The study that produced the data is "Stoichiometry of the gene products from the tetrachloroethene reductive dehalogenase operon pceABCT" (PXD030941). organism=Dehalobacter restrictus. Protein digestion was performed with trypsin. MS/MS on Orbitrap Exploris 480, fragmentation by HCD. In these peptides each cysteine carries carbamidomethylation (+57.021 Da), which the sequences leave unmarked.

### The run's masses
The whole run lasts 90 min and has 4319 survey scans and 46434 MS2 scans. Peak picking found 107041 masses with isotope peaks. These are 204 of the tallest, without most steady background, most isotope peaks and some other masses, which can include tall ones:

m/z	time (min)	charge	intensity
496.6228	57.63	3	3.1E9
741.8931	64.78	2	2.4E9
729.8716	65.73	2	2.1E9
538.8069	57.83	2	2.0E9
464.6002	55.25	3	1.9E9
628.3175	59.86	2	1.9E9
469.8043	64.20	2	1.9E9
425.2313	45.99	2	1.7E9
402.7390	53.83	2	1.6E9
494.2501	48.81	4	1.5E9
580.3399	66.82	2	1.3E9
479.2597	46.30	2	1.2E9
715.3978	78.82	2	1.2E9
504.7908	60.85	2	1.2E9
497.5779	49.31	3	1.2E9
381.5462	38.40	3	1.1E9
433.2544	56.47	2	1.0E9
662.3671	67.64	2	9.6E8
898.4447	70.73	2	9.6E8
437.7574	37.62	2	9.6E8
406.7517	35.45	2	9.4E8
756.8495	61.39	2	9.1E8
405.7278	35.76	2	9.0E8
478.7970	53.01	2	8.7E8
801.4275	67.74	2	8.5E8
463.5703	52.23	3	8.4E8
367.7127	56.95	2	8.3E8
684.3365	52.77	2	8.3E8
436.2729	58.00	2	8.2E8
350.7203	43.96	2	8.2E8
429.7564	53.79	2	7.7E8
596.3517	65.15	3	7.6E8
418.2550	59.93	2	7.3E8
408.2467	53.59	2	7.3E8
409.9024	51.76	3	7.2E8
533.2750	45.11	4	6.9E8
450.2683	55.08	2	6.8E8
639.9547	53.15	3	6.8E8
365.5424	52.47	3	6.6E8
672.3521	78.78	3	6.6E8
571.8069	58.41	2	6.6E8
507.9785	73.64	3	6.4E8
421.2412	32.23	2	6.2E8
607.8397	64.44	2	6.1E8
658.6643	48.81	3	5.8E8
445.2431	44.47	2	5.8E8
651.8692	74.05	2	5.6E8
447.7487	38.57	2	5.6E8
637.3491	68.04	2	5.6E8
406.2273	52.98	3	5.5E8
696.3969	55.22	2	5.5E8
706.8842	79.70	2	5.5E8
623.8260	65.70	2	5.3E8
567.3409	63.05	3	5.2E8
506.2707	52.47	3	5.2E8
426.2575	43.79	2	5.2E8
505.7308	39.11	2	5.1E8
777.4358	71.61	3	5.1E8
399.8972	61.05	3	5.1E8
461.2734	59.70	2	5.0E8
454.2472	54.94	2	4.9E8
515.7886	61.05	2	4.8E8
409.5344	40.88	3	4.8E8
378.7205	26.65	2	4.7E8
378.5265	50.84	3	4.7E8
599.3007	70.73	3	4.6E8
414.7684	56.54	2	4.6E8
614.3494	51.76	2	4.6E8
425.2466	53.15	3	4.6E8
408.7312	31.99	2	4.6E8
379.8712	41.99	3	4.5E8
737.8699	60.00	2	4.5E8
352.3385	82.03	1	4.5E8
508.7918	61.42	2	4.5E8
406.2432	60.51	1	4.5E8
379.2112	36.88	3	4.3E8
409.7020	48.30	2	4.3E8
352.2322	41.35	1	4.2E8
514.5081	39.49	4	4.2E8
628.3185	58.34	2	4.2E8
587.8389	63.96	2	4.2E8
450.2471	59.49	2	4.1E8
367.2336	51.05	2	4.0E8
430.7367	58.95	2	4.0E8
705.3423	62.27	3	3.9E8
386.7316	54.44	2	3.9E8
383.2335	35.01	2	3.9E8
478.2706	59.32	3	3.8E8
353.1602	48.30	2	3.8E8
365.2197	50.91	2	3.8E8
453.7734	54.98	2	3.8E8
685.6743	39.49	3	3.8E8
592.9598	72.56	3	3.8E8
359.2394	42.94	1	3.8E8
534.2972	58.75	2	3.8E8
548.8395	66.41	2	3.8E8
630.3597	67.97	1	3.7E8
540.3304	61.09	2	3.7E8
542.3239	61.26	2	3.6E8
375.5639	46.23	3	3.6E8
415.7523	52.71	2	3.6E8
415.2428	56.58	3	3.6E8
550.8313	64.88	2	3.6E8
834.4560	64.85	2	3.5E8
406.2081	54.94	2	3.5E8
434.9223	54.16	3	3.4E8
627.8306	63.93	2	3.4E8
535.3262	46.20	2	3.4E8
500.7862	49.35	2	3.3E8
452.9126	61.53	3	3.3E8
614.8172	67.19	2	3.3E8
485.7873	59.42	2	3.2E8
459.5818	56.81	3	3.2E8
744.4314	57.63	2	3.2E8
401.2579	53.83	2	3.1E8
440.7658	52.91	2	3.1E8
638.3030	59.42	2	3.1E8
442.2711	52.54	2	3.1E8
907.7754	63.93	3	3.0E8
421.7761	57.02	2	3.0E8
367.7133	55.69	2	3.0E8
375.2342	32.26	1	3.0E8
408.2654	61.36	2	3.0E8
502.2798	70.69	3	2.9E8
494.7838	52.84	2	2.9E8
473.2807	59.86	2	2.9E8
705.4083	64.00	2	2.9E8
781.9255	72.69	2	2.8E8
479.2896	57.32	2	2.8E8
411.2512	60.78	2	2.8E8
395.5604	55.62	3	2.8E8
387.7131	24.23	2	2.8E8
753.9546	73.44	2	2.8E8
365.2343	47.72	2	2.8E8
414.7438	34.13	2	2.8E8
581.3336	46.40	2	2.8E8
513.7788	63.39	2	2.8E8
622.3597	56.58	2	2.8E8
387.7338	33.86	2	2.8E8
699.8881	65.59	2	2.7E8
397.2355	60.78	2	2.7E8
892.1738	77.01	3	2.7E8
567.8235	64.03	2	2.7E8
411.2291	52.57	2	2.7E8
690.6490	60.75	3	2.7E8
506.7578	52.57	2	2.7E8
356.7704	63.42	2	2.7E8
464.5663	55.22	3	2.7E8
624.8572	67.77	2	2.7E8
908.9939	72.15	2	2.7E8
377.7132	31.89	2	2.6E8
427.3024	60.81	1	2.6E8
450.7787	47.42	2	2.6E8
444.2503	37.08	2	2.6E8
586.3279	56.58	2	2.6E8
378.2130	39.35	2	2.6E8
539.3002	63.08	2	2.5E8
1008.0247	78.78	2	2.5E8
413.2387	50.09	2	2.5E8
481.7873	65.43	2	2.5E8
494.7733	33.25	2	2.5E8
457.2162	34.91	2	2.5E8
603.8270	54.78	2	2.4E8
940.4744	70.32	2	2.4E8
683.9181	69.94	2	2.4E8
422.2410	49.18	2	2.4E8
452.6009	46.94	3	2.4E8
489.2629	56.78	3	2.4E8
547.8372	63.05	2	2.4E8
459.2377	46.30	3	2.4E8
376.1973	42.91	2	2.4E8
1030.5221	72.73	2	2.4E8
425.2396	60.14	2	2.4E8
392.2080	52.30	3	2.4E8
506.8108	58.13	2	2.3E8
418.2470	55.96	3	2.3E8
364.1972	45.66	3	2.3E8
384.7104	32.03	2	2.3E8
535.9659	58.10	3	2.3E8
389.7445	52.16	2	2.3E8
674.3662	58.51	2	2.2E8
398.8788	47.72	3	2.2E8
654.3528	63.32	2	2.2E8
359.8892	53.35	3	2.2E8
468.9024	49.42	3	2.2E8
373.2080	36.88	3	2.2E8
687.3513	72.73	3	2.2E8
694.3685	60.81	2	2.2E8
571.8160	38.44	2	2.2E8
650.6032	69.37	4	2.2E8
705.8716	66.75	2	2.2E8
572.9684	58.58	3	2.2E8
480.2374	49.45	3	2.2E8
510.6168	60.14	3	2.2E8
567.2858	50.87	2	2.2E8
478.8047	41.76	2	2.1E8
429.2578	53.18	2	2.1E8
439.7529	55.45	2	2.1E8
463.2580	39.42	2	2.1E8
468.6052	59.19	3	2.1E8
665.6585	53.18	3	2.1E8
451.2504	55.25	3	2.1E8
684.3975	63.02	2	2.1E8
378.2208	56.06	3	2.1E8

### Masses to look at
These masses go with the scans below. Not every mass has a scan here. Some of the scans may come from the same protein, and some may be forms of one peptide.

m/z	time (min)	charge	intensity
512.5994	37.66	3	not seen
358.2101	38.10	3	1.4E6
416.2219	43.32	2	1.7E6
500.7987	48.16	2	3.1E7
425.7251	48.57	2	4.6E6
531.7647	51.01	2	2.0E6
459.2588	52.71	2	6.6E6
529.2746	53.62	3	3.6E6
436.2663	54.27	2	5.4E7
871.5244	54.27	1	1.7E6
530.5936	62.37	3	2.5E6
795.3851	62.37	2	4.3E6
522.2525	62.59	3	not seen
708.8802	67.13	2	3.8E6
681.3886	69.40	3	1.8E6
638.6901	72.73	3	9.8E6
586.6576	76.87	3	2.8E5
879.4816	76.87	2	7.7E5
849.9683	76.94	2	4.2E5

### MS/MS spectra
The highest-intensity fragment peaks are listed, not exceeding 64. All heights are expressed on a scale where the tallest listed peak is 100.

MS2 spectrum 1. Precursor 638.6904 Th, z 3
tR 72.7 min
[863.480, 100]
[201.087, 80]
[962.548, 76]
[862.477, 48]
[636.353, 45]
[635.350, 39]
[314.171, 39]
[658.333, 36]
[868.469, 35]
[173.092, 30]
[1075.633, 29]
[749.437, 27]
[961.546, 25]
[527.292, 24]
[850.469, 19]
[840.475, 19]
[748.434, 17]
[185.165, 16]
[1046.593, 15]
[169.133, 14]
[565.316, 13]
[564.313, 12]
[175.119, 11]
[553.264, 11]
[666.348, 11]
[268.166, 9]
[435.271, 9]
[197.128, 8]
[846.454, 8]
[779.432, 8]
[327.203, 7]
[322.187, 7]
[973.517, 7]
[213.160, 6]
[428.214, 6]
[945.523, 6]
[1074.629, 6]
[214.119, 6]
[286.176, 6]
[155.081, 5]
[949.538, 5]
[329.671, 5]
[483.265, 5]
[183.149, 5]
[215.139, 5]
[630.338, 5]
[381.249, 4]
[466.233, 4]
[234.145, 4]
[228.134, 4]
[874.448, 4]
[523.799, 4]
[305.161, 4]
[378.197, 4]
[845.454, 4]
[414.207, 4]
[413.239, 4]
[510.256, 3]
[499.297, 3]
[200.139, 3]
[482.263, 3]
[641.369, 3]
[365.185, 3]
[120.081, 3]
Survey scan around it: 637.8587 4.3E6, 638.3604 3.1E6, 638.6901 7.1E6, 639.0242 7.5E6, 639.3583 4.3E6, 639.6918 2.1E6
First choice: REQIMPLPVALISTMSK
ID confidence: almost certain, 99%
Competing matches: none close
From: Flavin reductase family protein (GQ588_00230, A0A857DFZ5)
Matched peaks: 658.333 [b5], 868.469 [b7], 527.292 [b4], 850.469 [y8], 840.475 [a7], 1046.593 [y10], 553.264 [y5], 666.348 [y6], 779.432 [y7], 949.538 [y9], 329.671 [b5^2+], 483.265 [b8^2+], 630.338 [a5], 466.233 [y4], 234.145 [y2], 523.799 [y10^2+], 378.197 [b6^2+], 414.207 [b3], 499.297 [a4], 365.185 [y3]
Probable co-eluting peptide: AEIVNLAEIFR [z=2] - 175.119 [y1], 201.087 [b2], 314.171 [b3], 322.187 [y2], 413.239 [b4], 435.271 [y3], 564.313 [y4], 635.350 [y5], 748.434 [y6], 862.477 [y7], 961.546 [y8], 1074.629 [y9]

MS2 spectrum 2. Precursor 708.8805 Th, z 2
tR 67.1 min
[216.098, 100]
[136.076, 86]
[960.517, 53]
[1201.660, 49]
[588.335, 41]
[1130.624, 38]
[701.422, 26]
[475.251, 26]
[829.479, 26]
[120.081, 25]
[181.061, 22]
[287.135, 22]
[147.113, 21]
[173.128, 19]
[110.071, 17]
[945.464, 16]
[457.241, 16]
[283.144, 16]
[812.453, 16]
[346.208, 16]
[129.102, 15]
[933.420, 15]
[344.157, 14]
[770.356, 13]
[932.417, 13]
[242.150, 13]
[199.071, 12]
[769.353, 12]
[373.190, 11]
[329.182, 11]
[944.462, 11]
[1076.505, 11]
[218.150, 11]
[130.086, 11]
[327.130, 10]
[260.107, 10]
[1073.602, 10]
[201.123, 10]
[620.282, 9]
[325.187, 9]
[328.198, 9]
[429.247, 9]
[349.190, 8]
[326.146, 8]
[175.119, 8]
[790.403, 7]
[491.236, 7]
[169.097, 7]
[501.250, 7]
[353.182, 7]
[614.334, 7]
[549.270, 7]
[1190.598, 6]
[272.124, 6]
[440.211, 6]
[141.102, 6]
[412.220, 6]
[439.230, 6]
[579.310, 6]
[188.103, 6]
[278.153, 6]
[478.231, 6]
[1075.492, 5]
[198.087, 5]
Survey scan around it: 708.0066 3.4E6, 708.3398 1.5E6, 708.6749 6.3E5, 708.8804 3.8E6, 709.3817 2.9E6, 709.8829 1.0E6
First choice: SQAGLMQILEQAK
ID confidence: almost certain, 99%
Competing matches: none close
From: siroheme decarboxylase (GQ588_09720, A0A857DHR0)
Matched peaks: 216.098 [b2], 960.517 [y8], 1201.660 [y11], 588.335 [y5], 1130.624 [y10], 701.422 [y6], 475.251 [y4], 829.479 [y7], 287.135 [b3], 147.113 [y1], 457.241 [b5], 812.453 [y7-NH3], 346.208 [y3], 129.102 [y1-H2O], 344.157 [b4], 242.150 [int. QI], 199.071 [b2-NH3], 373.190 [int. LMQ], 329.182 [y3-NH3], 218.150 [y2], 130.086 [y1-NH3], 327.130 [b4-NH3], 260.107 [int. MQ], 1073.602 [y9], 201.123 [y2-NH3], 328.198 [y3-H2O], 429.247 [a5], 326.146 [b4-H2O], 440.211 [b5-NH3], 439.230 [b5-H2O], 188.103 [a2], 198.087 [b2-H2O]
Probable co-eluting peptide: YFATHPINMIYGYAEAMK [z=3] - 278.153 [y2], 349.190 [y3], 478.231 [y4], 549.270 [y5], 620.282 [b5], 769.353 [y7], 932.417 [y8], 944.462 [b8]

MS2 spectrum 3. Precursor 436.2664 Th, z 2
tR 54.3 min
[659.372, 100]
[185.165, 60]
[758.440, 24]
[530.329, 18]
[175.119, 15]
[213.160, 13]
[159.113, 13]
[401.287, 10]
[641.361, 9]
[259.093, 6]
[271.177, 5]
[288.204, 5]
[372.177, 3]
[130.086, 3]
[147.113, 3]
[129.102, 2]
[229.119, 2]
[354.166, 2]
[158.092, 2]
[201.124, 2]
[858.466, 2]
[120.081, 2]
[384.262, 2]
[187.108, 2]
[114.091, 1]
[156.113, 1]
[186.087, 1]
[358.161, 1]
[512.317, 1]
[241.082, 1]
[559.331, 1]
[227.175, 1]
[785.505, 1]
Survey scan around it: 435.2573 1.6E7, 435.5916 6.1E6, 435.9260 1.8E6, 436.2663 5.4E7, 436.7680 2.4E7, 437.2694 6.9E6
First choice: LVEEILR
ID confidence: almost certain, 99%
Competing matches: none close
From: Flavin reductase family protein (GQ588_00230, A0A857DFZ5)
Matched peaks: 659.372 [y5], 185.165 [a2], 758.440 [y6], 530.329 [y4], 175.119 [y1], 213.160 [b2], 401.287 [y3], 641.361 [y5-H2O], 259.093 [int. EE], 271.177 [y2-NH3], 288.204 [y2], 372.177 [int. EEI], 229.119 [int. VE], 354.166 [int. EEI-H2O], 158.092 [y1-NH3], 201.124 [int. VE-CO], 384.262 [y3-NH3], 358.161 [int. VEE], 512.317 [y4-H2O], 241.082 [int. EE-H2O], 227.175 [int. IL]

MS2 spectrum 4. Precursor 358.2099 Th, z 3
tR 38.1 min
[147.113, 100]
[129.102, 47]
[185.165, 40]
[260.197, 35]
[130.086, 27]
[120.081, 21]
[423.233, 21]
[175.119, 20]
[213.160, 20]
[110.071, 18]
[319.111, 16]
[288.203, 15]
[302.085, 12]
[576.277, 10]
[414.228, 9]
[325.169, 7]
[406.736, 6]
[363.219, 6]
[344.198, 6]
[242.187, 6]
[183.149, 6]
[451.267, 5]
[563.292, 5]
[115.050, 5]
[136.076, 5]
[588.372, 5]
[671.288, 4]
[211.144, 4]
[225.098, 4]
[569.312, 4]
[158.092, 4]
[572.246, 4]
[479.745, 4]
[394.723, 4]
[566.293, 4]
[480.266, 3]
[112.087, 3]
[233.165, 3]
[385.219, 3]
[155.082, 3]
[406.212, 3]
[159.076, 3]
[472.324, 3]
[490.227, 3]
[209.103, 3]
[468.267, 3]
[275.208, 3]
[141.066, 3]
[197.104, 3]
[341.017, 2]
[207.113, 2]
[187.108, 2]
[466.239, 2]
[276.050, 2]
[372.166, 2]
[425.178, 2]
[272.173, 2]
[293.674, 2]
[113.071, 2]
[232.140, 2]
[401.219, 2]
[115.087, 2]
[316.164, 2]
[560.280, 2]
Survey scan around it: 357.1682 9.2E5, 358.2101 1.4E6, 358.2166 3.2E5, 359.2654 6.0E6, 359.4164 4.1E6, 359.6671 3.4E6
First choice: LFSHAELKK
ID confidence: almost certain, 99%
Competing matches: none close
From: siroheme decarboxylase (GQ588_09720, A0A857DHR0)
Matched peaks: 147.113 [y1], 129.102 [y1-H2O], 130.086 [y1-NH3], 120.081 [immonium F], 110.071 [immonium H], 406.736 [y7^2+], 363.219 [y6^2+], 588.372 [y5], 480.266 [y8^2+], 233.165 [a2], 275.208 [y2], 372.166 [int. FSH], 425.178 [int. SHAE]

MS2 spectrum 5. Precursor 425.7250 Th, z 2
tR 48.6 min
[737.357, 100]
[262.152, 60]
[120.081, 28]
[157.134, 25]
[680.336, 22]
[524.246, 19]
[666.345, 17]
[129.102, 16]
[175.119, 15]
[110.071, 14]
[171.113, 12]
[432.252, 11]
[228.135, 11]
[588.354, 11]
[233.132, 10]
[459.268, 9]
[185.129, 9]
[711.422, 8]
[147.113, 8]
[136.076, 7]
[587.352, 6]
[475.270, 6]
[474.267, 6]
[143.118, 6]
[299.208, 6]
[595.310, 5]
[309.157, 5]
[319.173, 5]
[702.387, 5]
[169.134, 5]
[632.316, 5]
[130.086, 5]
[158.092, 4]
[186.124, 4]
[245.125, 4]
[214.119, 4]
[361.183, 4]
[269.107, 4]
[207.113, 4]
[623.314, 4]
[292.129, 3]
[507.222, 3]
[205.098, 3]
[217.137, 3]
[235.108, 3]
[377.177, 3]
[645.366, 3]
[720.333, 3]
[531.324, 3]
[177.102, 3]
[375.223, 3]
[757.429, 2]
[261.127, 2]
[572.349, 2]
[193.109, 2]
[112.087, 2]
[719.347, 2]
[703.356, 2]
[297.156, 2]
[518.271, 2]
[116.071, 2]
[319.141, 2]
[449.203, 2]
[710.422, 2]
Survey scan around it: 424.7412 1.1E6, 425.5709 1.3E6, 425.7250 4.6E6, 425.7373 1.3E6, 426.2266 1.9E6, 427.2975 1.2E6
First choice: IGGVFDSR
ID confidence: almost certain, 99%
Competing matches: none close
From: siroheme decarboxylase (GQ588_09720, A0A857DHR0)
Matched peaks: 737.357 [y7], 262.152 [y2], 120.081 [immonium F], 680.336 [y6], 524.246 [y4], 175.119 [y1], 171.113 [b2], 228.135 [b3], 474.267 [b5], 143.118 [a2], 158.092 [y1-NH3], 245.125 [y2-NH3], 214.119 [int. GGV], 623.314 [y5], 507.222 [y4-NH3], 377.177 [y3], 720.333 [y7-NH3], 112.087 [immonium R-NH3], 719.347 [y7-H2O], 449.203 [int. VFDS]

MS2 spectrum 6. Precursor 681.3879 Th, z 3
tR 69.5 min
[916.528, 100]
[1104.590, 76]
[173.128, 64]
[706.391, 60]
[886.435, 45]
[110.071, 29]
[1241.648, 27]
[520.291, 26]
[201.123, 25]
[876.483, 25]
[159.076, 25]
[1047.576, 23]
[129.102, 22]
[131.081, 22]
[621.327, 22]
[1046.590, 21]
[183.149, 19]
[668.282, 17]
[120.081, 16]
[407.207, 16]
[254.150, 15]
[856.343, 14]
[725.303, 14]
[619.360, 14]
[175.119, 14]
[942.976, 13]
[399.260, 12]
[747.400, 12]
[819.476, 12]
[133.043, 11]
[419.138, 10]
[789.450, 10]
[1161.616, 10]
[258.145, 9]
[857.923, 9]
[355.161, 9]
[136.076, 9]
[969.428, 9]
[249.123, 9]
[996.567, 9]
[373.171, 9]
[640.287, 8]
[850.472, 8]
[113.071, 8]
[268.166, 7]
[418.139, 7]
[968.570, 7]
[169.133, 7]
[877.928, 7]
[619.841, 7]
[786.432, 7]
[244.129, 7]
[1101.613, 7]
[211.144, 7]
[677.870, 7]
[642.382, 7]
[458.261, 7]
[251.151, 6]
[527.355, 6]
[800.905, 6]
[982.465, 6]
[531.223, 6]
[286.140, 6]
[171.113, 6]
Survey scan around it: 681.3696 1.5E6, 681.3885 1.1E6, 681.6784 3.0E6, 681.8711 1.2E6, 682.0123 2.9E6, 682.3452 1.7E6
Compared with scan 1, this peptide measures about 128.09 Da heavier. Shared peaks include scan 1's y8 and y10. Moved by the same mass: that scan's b5 to 786.432 (b6 here), b7 to 996.567 (b8 here).
First choice: KREQIMPLPVALISTMSK
ID confidence: about even, 60%
Competing matches: anything else - about even, 40%
From: Flavin reductase family protein (GQ588_00230, A0A857DFZ5), if the peptide is right
Matched peaks: 129.102 [y1-H2O], 1046.590 [y10], 996.567 [b8], 850.472 [y8], 968.570 [a8], 786.432 [b6]
Probable co-eluting peptide: ASLGNMDLHGMPISVIMTR [z=3] - 159.076 [b2], 175.119 [y1], 407.207 [y3], 520.291 [y4], 619.360 [y5], 706.391 [y6], 819.476 [y7], 916.528 [y8], 1104.590 [y10], 1241.648 [y11]

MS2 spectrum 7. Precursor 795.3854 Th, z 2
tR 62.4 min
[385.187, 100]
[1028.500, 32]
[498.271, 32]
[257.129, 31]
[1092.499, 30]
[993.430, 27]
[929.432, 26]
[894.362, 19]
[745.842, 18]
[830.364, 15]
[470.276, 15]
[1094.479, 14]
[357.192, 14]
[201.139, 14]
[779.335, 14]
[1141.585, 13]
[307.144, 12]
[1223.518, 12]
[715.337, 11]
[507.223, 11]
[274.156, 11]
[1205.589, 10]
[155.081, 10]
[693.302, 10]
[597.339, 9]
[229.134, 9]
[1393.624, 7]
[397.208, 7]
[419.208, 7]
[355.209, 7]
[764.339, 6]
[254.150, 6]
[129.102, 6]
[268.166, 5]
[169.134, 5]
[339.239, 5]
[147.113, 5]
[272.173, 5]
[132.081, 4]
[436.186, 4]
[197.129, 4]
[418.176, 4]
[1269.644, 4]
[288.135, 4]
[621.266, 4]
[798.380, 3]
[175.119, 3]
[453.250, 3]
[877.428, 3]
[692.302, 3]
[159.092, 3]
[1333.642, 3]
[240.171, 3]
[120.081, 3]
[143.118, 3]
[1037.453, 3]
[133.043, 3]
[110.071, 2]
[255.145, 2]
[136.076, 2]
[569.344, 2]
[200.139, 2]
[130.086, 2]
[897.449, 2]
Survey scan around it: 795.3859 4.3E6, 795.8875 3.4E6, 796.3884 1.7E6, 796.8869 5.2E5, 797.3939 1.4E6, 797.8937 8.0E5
First choice: VPGIEGCLAWAECK
ID confidence: highly likely, 90%
Competing matches: none close
From: Flavin reductase family protein (GQ588_00230, A0A857DFZ5)
Matched peaks: 745.842 [y13^2+], 1094.479 [y9], 307.144 [y2], 1223.518 [y10], 507.223 [y4], 693.302 [y5], 1393.624 [y12], 764.339 [y6], 254.150 [b3], 129.102 [y1-H2O], 169.134 [a2], 147.113 [y1], 436.186 [y3], 197.129 [b2], 418.176 [y3-H2O], 877.428 [y7], 159.092 [immonium W], 1037.453 [y8], 133.043 [immonium C(cam)], 130.086 [y1-NH3], 897.449 [b9]

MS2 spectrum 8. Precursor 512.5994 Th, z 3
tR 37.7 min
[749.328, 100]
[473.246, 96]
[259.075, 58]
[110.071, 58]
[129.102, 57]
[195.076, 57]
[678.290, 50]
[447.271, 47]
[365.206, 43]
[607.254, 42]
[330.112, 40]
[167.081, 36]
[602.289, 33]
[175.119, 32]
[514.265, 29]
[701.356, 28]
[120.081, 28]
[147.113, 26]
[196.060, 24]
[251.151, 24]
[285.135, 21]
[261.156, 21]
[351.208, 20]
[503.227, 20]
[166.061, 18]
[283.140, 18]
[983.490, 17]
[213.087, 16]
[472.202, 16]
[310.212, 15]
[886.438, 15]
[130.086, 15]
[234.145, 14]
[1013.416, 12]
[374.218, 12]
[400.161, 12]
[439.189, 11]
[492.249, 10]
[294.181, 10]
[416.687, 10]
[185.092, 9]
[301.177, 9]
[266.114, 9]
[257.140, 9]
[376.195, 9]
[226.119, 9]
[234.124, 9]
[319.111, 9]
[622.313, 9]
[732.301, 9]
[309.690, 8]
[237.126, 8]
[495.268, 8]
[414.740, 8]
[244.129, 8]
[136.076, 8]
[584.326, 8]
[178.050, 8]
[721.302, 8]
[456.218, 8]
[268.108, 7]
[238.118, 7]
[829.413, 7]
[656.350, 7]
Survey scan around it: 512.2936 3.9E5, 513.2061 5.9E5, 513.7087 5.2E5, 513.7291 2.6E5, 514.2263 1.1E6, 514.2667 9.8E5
First choice: none found

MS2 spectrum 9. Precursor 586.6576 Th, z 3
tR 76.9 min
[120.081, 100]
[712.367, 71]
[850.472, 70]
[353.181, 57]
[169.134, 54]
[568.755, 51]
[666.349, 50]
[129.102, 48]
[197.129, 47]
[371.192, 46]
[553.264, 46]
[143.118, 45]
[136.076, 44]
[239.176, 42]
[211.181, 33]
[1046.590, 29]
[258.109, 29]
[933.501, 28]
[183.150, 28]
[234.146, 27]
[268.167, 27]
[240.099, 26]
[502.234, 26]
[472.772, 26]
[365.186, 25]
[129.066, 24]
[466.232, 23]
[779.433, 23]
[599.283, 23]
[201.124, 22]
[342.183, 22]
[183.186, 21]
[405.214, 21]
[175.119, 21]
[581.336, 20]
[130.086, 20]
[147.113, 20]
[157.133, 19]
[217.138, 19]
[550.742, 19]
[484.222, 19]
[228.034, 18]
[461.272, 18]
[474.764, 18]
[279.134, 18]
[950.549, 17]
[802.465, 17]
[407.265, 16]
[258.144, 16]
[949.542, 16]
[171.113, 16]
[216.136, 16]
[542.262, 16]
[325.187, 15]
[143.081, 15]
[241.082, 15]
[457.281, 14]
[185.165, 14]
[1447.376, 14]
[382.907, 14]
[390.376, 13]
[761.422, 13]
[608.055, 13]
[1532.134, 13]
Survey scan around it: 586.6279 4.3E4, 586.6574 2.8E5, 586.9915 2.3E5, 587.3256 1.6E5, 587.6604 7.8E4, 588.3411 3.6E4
Compared with scan 1, this peptide measures about 156.10 Da lighter. Recurring here: scan 1's y3, y4, y5, y6, y7, y8, y9 and y10. Shifted by that mass: that scan's b3 to 258.109 (b2 here), b4 to 371.192 (b3 here), b5 to 502.234 (b4 here), b7 to 712.367 (b6 here).
First choice: EQIMPLPVALISTMSK
ID confidence: almost certain, 99%
Competing matches: none close
From: Flavin reductase family protein (GQ588_00230, A0A857DFZ5)
Matched peaks: 712.367 [b6], 850.472 [y8], 353.181 [b3-H2O], 666.349 [y6], 129.102 [y1-H2O], 371.192 [b3], 553.264 [y5], 1046.590 [y10], 258.109 [b2], 234.146 [y2], 268.167 [int. PVA], 240.099 [b2-H2O], 502.234 [b4], 365.186 [y3], 466.232 [y4], 779.433 [y7], 599.283 [b5], 342.183 [int. IMP], 130.086 [y1-NH3], 147.113 [y1], 484.222 [b4-H2O], 950.549 [y9 13C], 407.265 [int. PLPV], 949.542 [y9], 216.136 [y2-H2O], 241.082 [b2-NH3], 761.422 [y7-H2O]

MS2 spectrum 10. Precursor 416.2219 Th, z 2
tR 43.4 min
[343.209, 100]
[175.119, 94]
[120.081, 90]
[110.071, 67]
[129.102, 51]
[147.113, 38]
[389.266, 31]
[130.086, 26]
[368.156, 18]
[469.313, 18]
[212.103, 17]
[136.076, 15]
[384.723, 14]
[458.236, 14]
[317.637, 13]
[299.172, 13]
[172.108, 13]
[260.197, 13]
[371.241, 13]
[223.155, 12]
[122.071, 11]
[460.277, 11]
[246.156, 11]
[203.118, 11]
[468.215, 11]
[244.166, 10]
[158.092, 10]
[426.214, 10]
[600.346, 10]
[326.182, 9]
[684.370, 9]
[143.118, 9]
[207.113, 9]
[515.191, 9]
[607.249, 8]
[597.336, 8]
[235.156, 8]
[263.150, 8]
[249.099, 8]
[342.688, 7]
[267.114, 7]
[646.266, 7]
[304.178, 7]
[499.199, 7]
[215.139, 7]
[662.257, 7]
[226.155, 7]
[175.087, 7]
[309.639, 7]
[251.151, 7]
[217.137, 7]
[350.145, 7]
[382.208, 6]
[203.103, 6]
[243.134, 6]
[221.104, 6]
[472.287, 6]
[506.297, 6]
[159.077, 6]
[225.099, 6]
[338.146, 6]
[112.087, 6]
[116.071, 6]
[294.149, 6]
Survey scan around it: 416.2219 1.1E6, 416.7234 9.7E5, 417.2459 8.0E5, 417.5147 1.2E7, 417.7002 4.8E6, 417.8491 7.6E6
First choice: FSHAELK
ID confidence: almost certain, 98%
Competing matches: none close
From: siroheme decarboxylase (GQ588_09720, A0A857DHR0)
Matched peaks: 120.081 [immonium F], 110.071 [immonium H], 129.102 [y1-H2O], 147.113 [y1], 130.086 [y1-NH3], 299.172 [y5^2+], 260.197 [y2], 460.277 [y4], 684.370 [y6], 207.113 [a2], 597.336 [y5], 342.688 [y6^2+], 338.146 [int. HAE]

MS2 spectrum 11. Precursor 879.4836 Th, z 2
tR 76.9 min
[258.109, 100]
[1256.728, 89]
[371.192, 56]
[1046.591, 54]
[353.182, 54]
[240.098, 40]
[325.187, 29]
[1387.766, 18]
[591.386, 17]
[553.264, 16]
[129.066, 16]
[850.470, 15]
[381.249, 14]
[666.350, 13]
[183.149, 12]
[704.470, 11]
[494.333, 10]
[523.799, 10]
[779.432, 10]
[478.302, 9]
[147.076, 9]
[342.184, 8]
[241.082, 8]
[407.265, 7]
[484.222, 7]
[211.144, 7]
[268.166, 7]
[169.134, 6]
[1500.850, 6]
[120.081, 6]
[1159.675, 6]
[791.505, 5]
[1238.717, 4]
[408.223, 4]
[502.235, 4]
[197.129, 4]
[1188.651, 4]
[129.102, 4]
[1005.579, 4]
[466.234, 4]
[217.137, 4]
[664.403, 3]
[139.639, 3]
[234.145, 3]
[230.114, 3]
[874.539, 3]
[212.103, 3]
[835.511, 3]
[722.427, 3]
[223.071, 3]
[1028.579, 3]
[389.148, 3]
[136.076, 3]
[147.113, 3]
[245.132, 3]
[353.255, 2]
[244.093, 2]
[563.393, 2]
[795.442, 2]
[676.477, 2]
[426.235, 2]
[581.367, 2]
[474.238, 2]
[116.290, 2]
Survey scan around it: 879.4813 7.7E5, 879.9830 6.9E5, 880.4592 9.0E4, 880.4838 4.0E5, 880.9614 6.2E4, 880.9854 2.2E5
The same neutral mass as scan 9, in a different charge state and at about the same time. The peaks in common include scan 9's y1, y2, y4, y5, y6, y7, y8 and y10.
First choice: EQIMPLPVALISTMSK
ID confidence: almost certain, 99%
Competing matches: none close
From: Flavin reductase family protein (GQ588_00230, A0A857DFZ5)
Matched peaks: 258.109 [b2], 1256.728 [y12], 371.192 [b3], 1046.591 [y10], 353.182 [b3-H2O], 240.098 [b2-H2O], 1387.766 [y13], 591.386 [int. PLPVAL], 553.264 [y5], 850.470 [y8], 381.249 [int. LPVA], 666.350 [y6], 183.149 [int. PL-CO], 494.333 [int. PVALI], 523.799 [y10^2+], 779.432 [y7], 478.302 [int. PLPVA], 342.184 [int. IMP], 241.082 [b2-NH3], 407.265 [int. PLPV], 484.222 [b4-H2O], 211.144 [int. PL], 268.166 [int. PVA], 169.134 [int. PV-CO], 1500.850 [y14], 1159.675 [y11], 1238.717 [y12-H2O], 502.235 [b4], 197.129 [int. PV], 129.102 [y1-H2O], 466.234 [y4], 217.137 [int. IM-CO], 234.145 [y2], 230.114 [a2], 1028.579 [y10-H2O], 147.113 [y1], 245.132 [int. IM], 581.367 [int. PVALIS], 474.238 [a4]

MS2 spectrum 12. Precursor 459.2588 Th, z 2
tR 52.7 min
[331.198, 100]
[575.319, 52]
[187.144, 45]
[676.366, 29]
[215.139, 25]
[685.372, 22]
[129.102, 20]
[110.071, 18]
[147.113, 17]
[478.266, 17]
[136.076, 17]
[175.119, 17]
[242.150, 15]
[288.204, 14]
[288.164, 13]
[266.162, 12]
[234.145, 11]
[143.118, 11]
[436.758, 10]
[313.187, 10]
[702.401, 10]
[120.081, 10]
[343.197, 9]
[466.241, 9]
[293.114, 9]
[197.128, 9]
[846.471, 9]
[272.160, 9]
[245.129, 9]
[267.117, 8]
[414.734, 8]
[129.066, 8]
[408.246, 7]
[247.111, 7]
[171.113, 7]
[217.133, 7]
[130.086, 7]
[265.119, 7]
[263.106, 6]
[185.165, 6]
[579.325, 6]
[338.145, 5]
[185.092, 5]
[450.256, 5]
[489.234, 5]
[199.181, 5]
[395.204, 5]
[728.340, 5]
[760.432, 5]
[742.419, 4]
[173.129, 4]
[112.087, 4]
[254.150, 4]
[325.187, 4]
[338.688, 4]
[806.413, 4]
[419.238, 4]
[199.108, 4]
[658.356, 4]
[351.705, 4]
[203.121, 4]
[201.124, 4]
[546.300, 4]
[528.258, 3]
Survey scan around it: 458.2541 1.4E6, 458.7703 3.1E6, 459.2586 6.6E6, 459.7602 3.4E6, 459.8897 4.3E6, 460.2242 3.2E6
First choice: AGLTPFPSK
ID confidence: almost certain, 99%
Competing matches: none close
From: Flavin reductase family protein (GQ588_00230, A0A857DFZ5)
Matched peaks: 331.198 [y3], 575.319 [y5], 187.144 [int. LT-CO], 676.366 [y6], 215.139 [int. LT], 129.102 [y1-H2O], 147.113 [y1], 478.266 [y4], 242.150 [b3], 288.164 [y5^2+], 234.145 [y2], 143.118 [int. GL-CO], 313.187 [y3-H2O], 120.081 [immonium F], 343.197 [b4], 197.128 [int. LT-H2O], 846.471 [y8], 272.160 [int. GLT], 245.129 [int. PF], 414.734 [y8-H2O^2+], 129.066 [b2], 171.113 [int. GL], 217.133 [int. PF-CO], 130.086 [y1-NH3], 185.092 [int. PS], 450.256 [prec-H2O^2+], 254.150 [int. GLT-H2O], 325.187 [b4-H2O], 338.688 [y6^2+], 199.108 [int. TP], 658.356 [y6-H2O]

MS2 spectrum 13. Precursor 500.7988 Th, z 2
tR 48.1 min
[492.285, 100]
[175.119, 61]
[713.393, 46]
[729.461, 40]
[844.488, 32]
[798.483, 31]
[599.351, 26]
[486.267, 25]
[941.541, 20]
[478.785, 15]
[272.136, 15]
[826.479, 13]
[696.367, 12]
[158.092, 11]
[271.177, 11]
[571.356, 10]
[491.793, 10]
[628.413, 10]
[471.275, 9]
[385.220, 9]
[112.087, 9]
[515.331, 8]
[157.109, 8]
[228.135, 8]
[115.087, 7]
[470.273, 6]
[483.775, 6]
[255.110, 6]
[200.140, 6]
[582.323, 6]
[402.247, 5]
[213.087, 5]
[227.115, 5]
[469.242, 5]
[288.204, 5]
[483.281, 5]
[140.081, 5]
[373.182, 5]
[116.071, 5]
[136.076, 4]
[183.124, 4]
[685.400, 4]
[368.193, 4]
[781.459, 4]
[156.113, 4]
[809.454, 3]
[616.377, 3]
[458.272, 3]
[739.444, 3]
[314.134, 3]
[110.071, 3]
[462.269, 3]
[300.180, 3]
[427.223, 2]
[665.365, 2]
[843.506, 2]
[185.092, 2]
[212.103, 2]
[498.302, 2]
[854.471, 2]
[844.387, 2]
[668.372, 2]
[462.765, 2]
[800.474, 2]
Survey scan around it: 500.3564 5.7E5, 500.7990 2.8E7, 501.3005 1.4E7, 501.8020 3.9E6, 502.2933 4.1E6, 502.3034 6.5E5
First choice: RDTLINIR
ID confidence: almost certain, 99%
Competing matches: none close
From: Flavin reductase family protein (GQ588_00230, A0A857DFZ5)
Matched peaks: 492.285 [prec-NH3^2+], 175.119 [y1], 713.393 [b6], 729.461 [y6], 844.488 [y7], 798.483 [a7], 599.351 [b5], 486.267 [b4], 272.136 [b2], 826.479 [b7], 696.367 [b6-NH3], 158.092 [y1-NH3], 271.177 [y2-NH3], 571.356 [a5], 491.793 [prec-H2O^2+], 628.413 [y5], 385.220 [y3-NH3], 112.087 [immonium R-NH3], 515.331 [y4], 157.109 [y1-H2O], 228.135 [int. IN], 255.110 [b2-NH3], 200.140 [int. IN-CO], 582.323 [b5-NH3], 402.247 [y3], 469.242 [b4-NH3], 288.204 [y2], 373.182 [b3], 685.400 [a6], 809.454 [b7-NH3], 458.272 [a4], 300.180 [b5^2+], 498.302 [y4-NH3]

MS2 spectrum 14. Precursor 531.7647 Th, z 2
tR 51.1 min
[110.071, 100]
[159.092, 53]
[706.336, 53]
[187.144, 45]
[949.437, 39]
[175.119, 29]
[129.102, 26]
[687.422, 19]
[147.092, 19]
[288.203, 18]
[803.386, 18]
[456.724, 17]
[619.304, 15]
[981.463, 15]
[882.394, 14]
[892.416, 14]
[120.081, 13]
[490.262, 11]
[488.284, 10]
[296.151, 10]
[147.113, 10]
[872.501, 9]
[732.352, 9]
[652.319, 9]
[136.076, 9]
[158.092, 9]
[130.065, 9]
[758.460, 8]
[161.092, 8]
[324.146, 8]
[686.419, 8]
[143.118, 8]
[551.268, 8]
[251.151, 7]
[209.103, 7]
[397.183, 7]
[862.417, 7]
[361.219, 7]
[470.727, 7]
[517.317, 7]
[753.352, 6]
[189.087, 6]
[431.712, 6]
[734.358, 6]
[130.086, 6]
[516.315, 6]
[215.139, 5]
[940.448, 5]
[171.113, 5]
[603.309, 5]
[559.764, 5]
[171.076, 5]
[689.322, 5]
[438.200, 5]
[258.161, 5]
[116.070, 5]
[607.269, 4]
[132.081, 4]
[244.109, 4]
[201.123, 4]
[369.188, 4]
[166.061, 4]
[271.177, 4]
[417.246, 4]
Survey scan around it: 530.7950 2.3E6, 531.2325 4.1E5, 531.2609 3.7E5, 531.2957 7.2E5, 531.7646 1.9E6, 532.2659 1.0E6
First choice: LGWSEESVR
ID confidence: almost certain, 99%
Competing matches: none close
From: siroheme decarboxylase (GQ588_09720, A0A857DHR0)
Matched peaks: 159.092 [immonium W], 706.336 [y6], 949.437 [y8], 175.119 [y1], 619.304 [y5], 892.416 [y7], 490.262 [y4], 158.092 [y1-NH3], 143.118 [a2], 361.219 [y3], 171.113 [b2], 438.200 [y7-NH3^2+]

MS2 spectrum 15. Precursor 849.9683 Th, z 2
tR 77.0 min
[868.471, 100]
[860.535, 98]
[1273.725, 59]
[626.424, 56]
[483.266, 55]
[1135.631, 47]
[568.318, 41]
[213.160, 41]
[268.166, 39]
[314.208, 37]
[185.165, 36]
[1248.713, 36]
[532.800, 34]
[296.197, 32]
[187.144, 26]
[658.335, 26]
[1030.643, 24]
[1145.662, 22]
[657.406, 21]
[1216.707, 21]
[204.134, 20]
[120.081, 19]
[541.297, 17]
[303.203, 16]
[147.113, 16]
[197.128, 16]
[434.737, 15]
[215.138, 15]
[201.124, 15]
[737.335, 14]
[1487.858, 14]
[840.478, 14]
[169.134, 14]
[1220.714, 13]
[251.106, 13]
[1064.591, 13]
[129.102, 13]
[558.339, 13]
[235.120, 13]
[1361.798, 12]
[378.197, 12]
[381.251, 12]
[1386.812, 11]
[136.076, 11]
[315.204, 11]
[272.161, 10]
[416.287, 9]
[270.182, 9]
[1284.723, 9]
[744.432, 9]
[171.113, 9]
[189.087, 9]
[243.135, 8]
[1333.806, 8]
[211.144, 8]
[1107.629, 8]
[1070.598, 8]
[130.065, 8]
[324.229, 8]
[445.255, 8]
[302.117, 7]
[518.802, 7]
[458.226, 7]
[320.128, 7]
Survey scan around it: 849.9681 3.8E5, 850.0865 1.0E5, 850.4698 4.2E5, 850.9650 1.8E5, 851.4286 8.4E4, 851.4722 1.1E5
Against scan 1, the neutral mass is about 215.13 Da lighter. Recurring here: that scan's b5, b7 and b8^2+. Shifted by that mass: scan 1's y4 to 251.106 (y2 here).
First choice: REQIMPLPVALISTM
ID confidence: almost certain, 99%
Competing matches: none close
From: Flavin reductase family protein (GQ588_00230, A0A857DFZ5)
Matched peaks: 868.471 [b7], 483.266 [b8^2+], 1135.631 [b10], 568.318 [b10^2+], 268.166 [int. PVA], 314.208 [int. LIS], 1248.713 [b11], 532.800 [b9^2+], 296.197 [int. LIS-H2O], 658.335 [b5], 434.737 [b7^2+], 840.478 [a7], 1220.714 [a11], 251.106 [y2], 1064.591 [b9], 1361.798 [b12], 381.251 [int. LPVA], 1333.806 [a12], 1107.629 [a10], 320.128 [y3-H2O]

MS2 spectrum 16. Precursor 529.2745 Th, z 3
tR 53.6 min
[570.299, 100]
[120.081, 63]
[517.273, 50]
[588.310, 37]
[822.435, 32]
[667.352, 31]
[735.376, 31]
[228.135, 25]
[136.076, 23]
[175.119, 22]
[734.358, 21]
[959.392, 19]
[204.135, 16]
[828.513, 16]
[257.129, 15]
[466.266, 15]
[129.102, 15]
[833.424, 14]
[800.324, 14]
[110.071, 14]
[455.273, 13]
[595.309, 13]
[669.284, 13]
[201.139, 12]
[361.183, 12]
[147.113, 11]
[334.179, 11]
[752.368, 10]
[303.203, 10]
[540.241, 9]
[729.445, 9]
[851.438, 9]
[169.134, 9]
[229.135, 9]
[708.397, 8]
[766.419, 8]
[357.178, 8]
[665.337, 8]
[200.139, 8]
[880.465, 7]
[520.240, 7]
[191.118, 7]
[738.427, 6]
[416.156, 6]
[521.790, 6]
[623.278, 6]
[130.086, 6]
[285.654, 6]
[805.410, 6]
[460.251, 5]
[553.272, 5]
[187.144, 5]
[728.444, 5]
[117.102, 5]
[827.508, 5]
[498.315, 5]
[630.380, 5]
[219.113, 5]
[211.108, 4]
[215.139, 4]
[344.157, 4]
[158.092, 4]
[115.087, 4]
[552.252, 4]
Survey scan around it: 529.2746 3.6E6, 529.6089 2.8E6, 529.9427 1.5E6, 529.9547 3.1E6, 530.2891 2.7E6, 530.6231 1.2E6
First choice: no confident match

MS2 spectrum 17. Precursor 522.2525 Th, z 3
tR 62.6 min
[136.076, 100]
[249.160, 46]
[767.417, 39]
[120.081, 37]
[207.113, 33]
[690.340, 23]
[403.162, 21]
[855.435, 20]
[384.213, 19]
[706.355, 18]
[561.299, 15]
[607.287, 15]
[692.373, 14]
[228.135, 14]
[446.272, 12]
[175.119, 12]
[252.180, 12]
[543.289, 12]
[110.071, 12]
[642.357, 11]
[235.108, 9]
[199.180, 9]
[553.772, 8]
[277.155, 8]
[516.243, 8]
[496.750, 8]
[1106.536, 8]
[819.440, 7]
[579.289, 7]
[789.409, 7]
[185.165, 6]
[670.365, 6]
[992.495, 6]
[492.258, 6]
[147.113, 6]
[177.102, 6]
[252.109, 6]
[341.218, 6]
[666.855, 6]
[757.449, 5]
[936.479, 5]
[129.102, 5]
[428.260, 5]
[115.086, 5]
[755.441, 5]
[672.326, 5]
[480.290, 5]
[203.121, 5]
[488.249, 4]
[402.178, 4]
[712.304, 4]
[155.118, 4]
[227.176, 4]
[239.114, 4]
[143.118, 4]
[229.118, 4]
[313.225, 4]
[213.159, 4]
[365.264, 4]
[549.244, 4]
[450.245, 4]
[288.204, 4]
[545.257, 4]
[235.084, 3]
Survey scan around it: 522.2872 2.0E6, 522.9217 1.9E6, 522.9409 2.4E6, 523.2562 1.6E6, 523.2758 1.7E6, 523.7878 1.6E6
First choice: unknown
Several fragments fit a peptide of similar m/z: AYLINHYLEQFR [z=3] - 175.119 [y1], 235.108 [b2], 450.245 [y3], 579.289 [y4], 692.373 [y5], 855.435 [y6], 992.495 [y7], 1106.536 [y8]

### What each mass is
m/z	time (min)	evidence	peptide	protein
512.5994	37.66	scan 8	unassigned	-
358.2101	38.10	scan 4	LFSHAELKK	siroheme decarboxylase (A0A857DHR0)
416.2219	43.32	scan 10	FSHAELK	siroheme decarboxylase (A0A857DHR0)
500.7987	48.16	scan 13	RDTLINIR	Flavin reductase family protein (A0A857DFZ5)
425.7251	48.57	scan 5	IGGVFDSR	siroheme decarboxylase (A0A857DHR0)
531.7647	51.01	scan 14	LGWSEESVR	siroheme decarboxylase (A0A857DHR0)
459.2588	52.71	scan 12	AGLTPFPSK	Flavin reductase family protein (A0A857DFZ5)
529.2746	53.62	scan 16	unassigned	-
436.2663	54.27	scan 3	LVEEILR	Flavin reductase family protein (A0A857DFZ5)
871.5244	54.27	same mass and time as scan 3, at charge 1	LVEEILR	Flavin reductase family protein (A0A857DFZ5)
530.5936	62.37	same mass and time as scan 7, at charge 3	VPGIEGCLAWAECK	Flavin reductase family protein (A0A857DFZ5)
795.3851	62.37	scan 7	VPGIEGCLAWAECK	Flavin reductase family protein (A0A857DFZ5)
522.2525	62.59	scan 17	unassigned	-
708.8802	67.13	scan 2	SQAGLMQILEQAK	siroheme decarboxylase (A0A857DHR0)
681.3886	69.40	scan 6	KREQIMPLPVALISTMSK (uncertain)	Flavin reductase family protein (A0A857DFZ5), if the peptide is right
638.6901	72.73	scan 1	REQIMPLPVALISTMSK	Flavin reductase family protein (A0A857DFZ5)
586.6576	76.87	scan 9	EQIMPLPVALISTMSK	Flavin reductase family protein (A0A857DFZ5)
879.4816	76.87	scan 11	EQIMPLPVALISTMSK	Flavin reductase family protein (A0A857DFZ5)
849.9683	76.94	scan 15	REQIMPLPVALISTM	Flavin reductase family protein (A0A857DFZ5)

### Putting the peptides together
- Scans 1, 3, 7, 9, 11, 12, 13 and 15: 7 peptides of Flavin reductase family protein (GQ588_00230, A0A857DFZ5). These scans cover residues 8-24, 54-61, 96-104 and 108-128 of its 191 residues. Scan 6 may belong here too.
- Scans 2, 4, 5, 10 and 14: 5 peptides of siroheme decarboxylase (GQ588_09720, A0A857DHR0). These scans cover residues 53-60, 111-123, 203-211 and 312-320 of its 330 residues.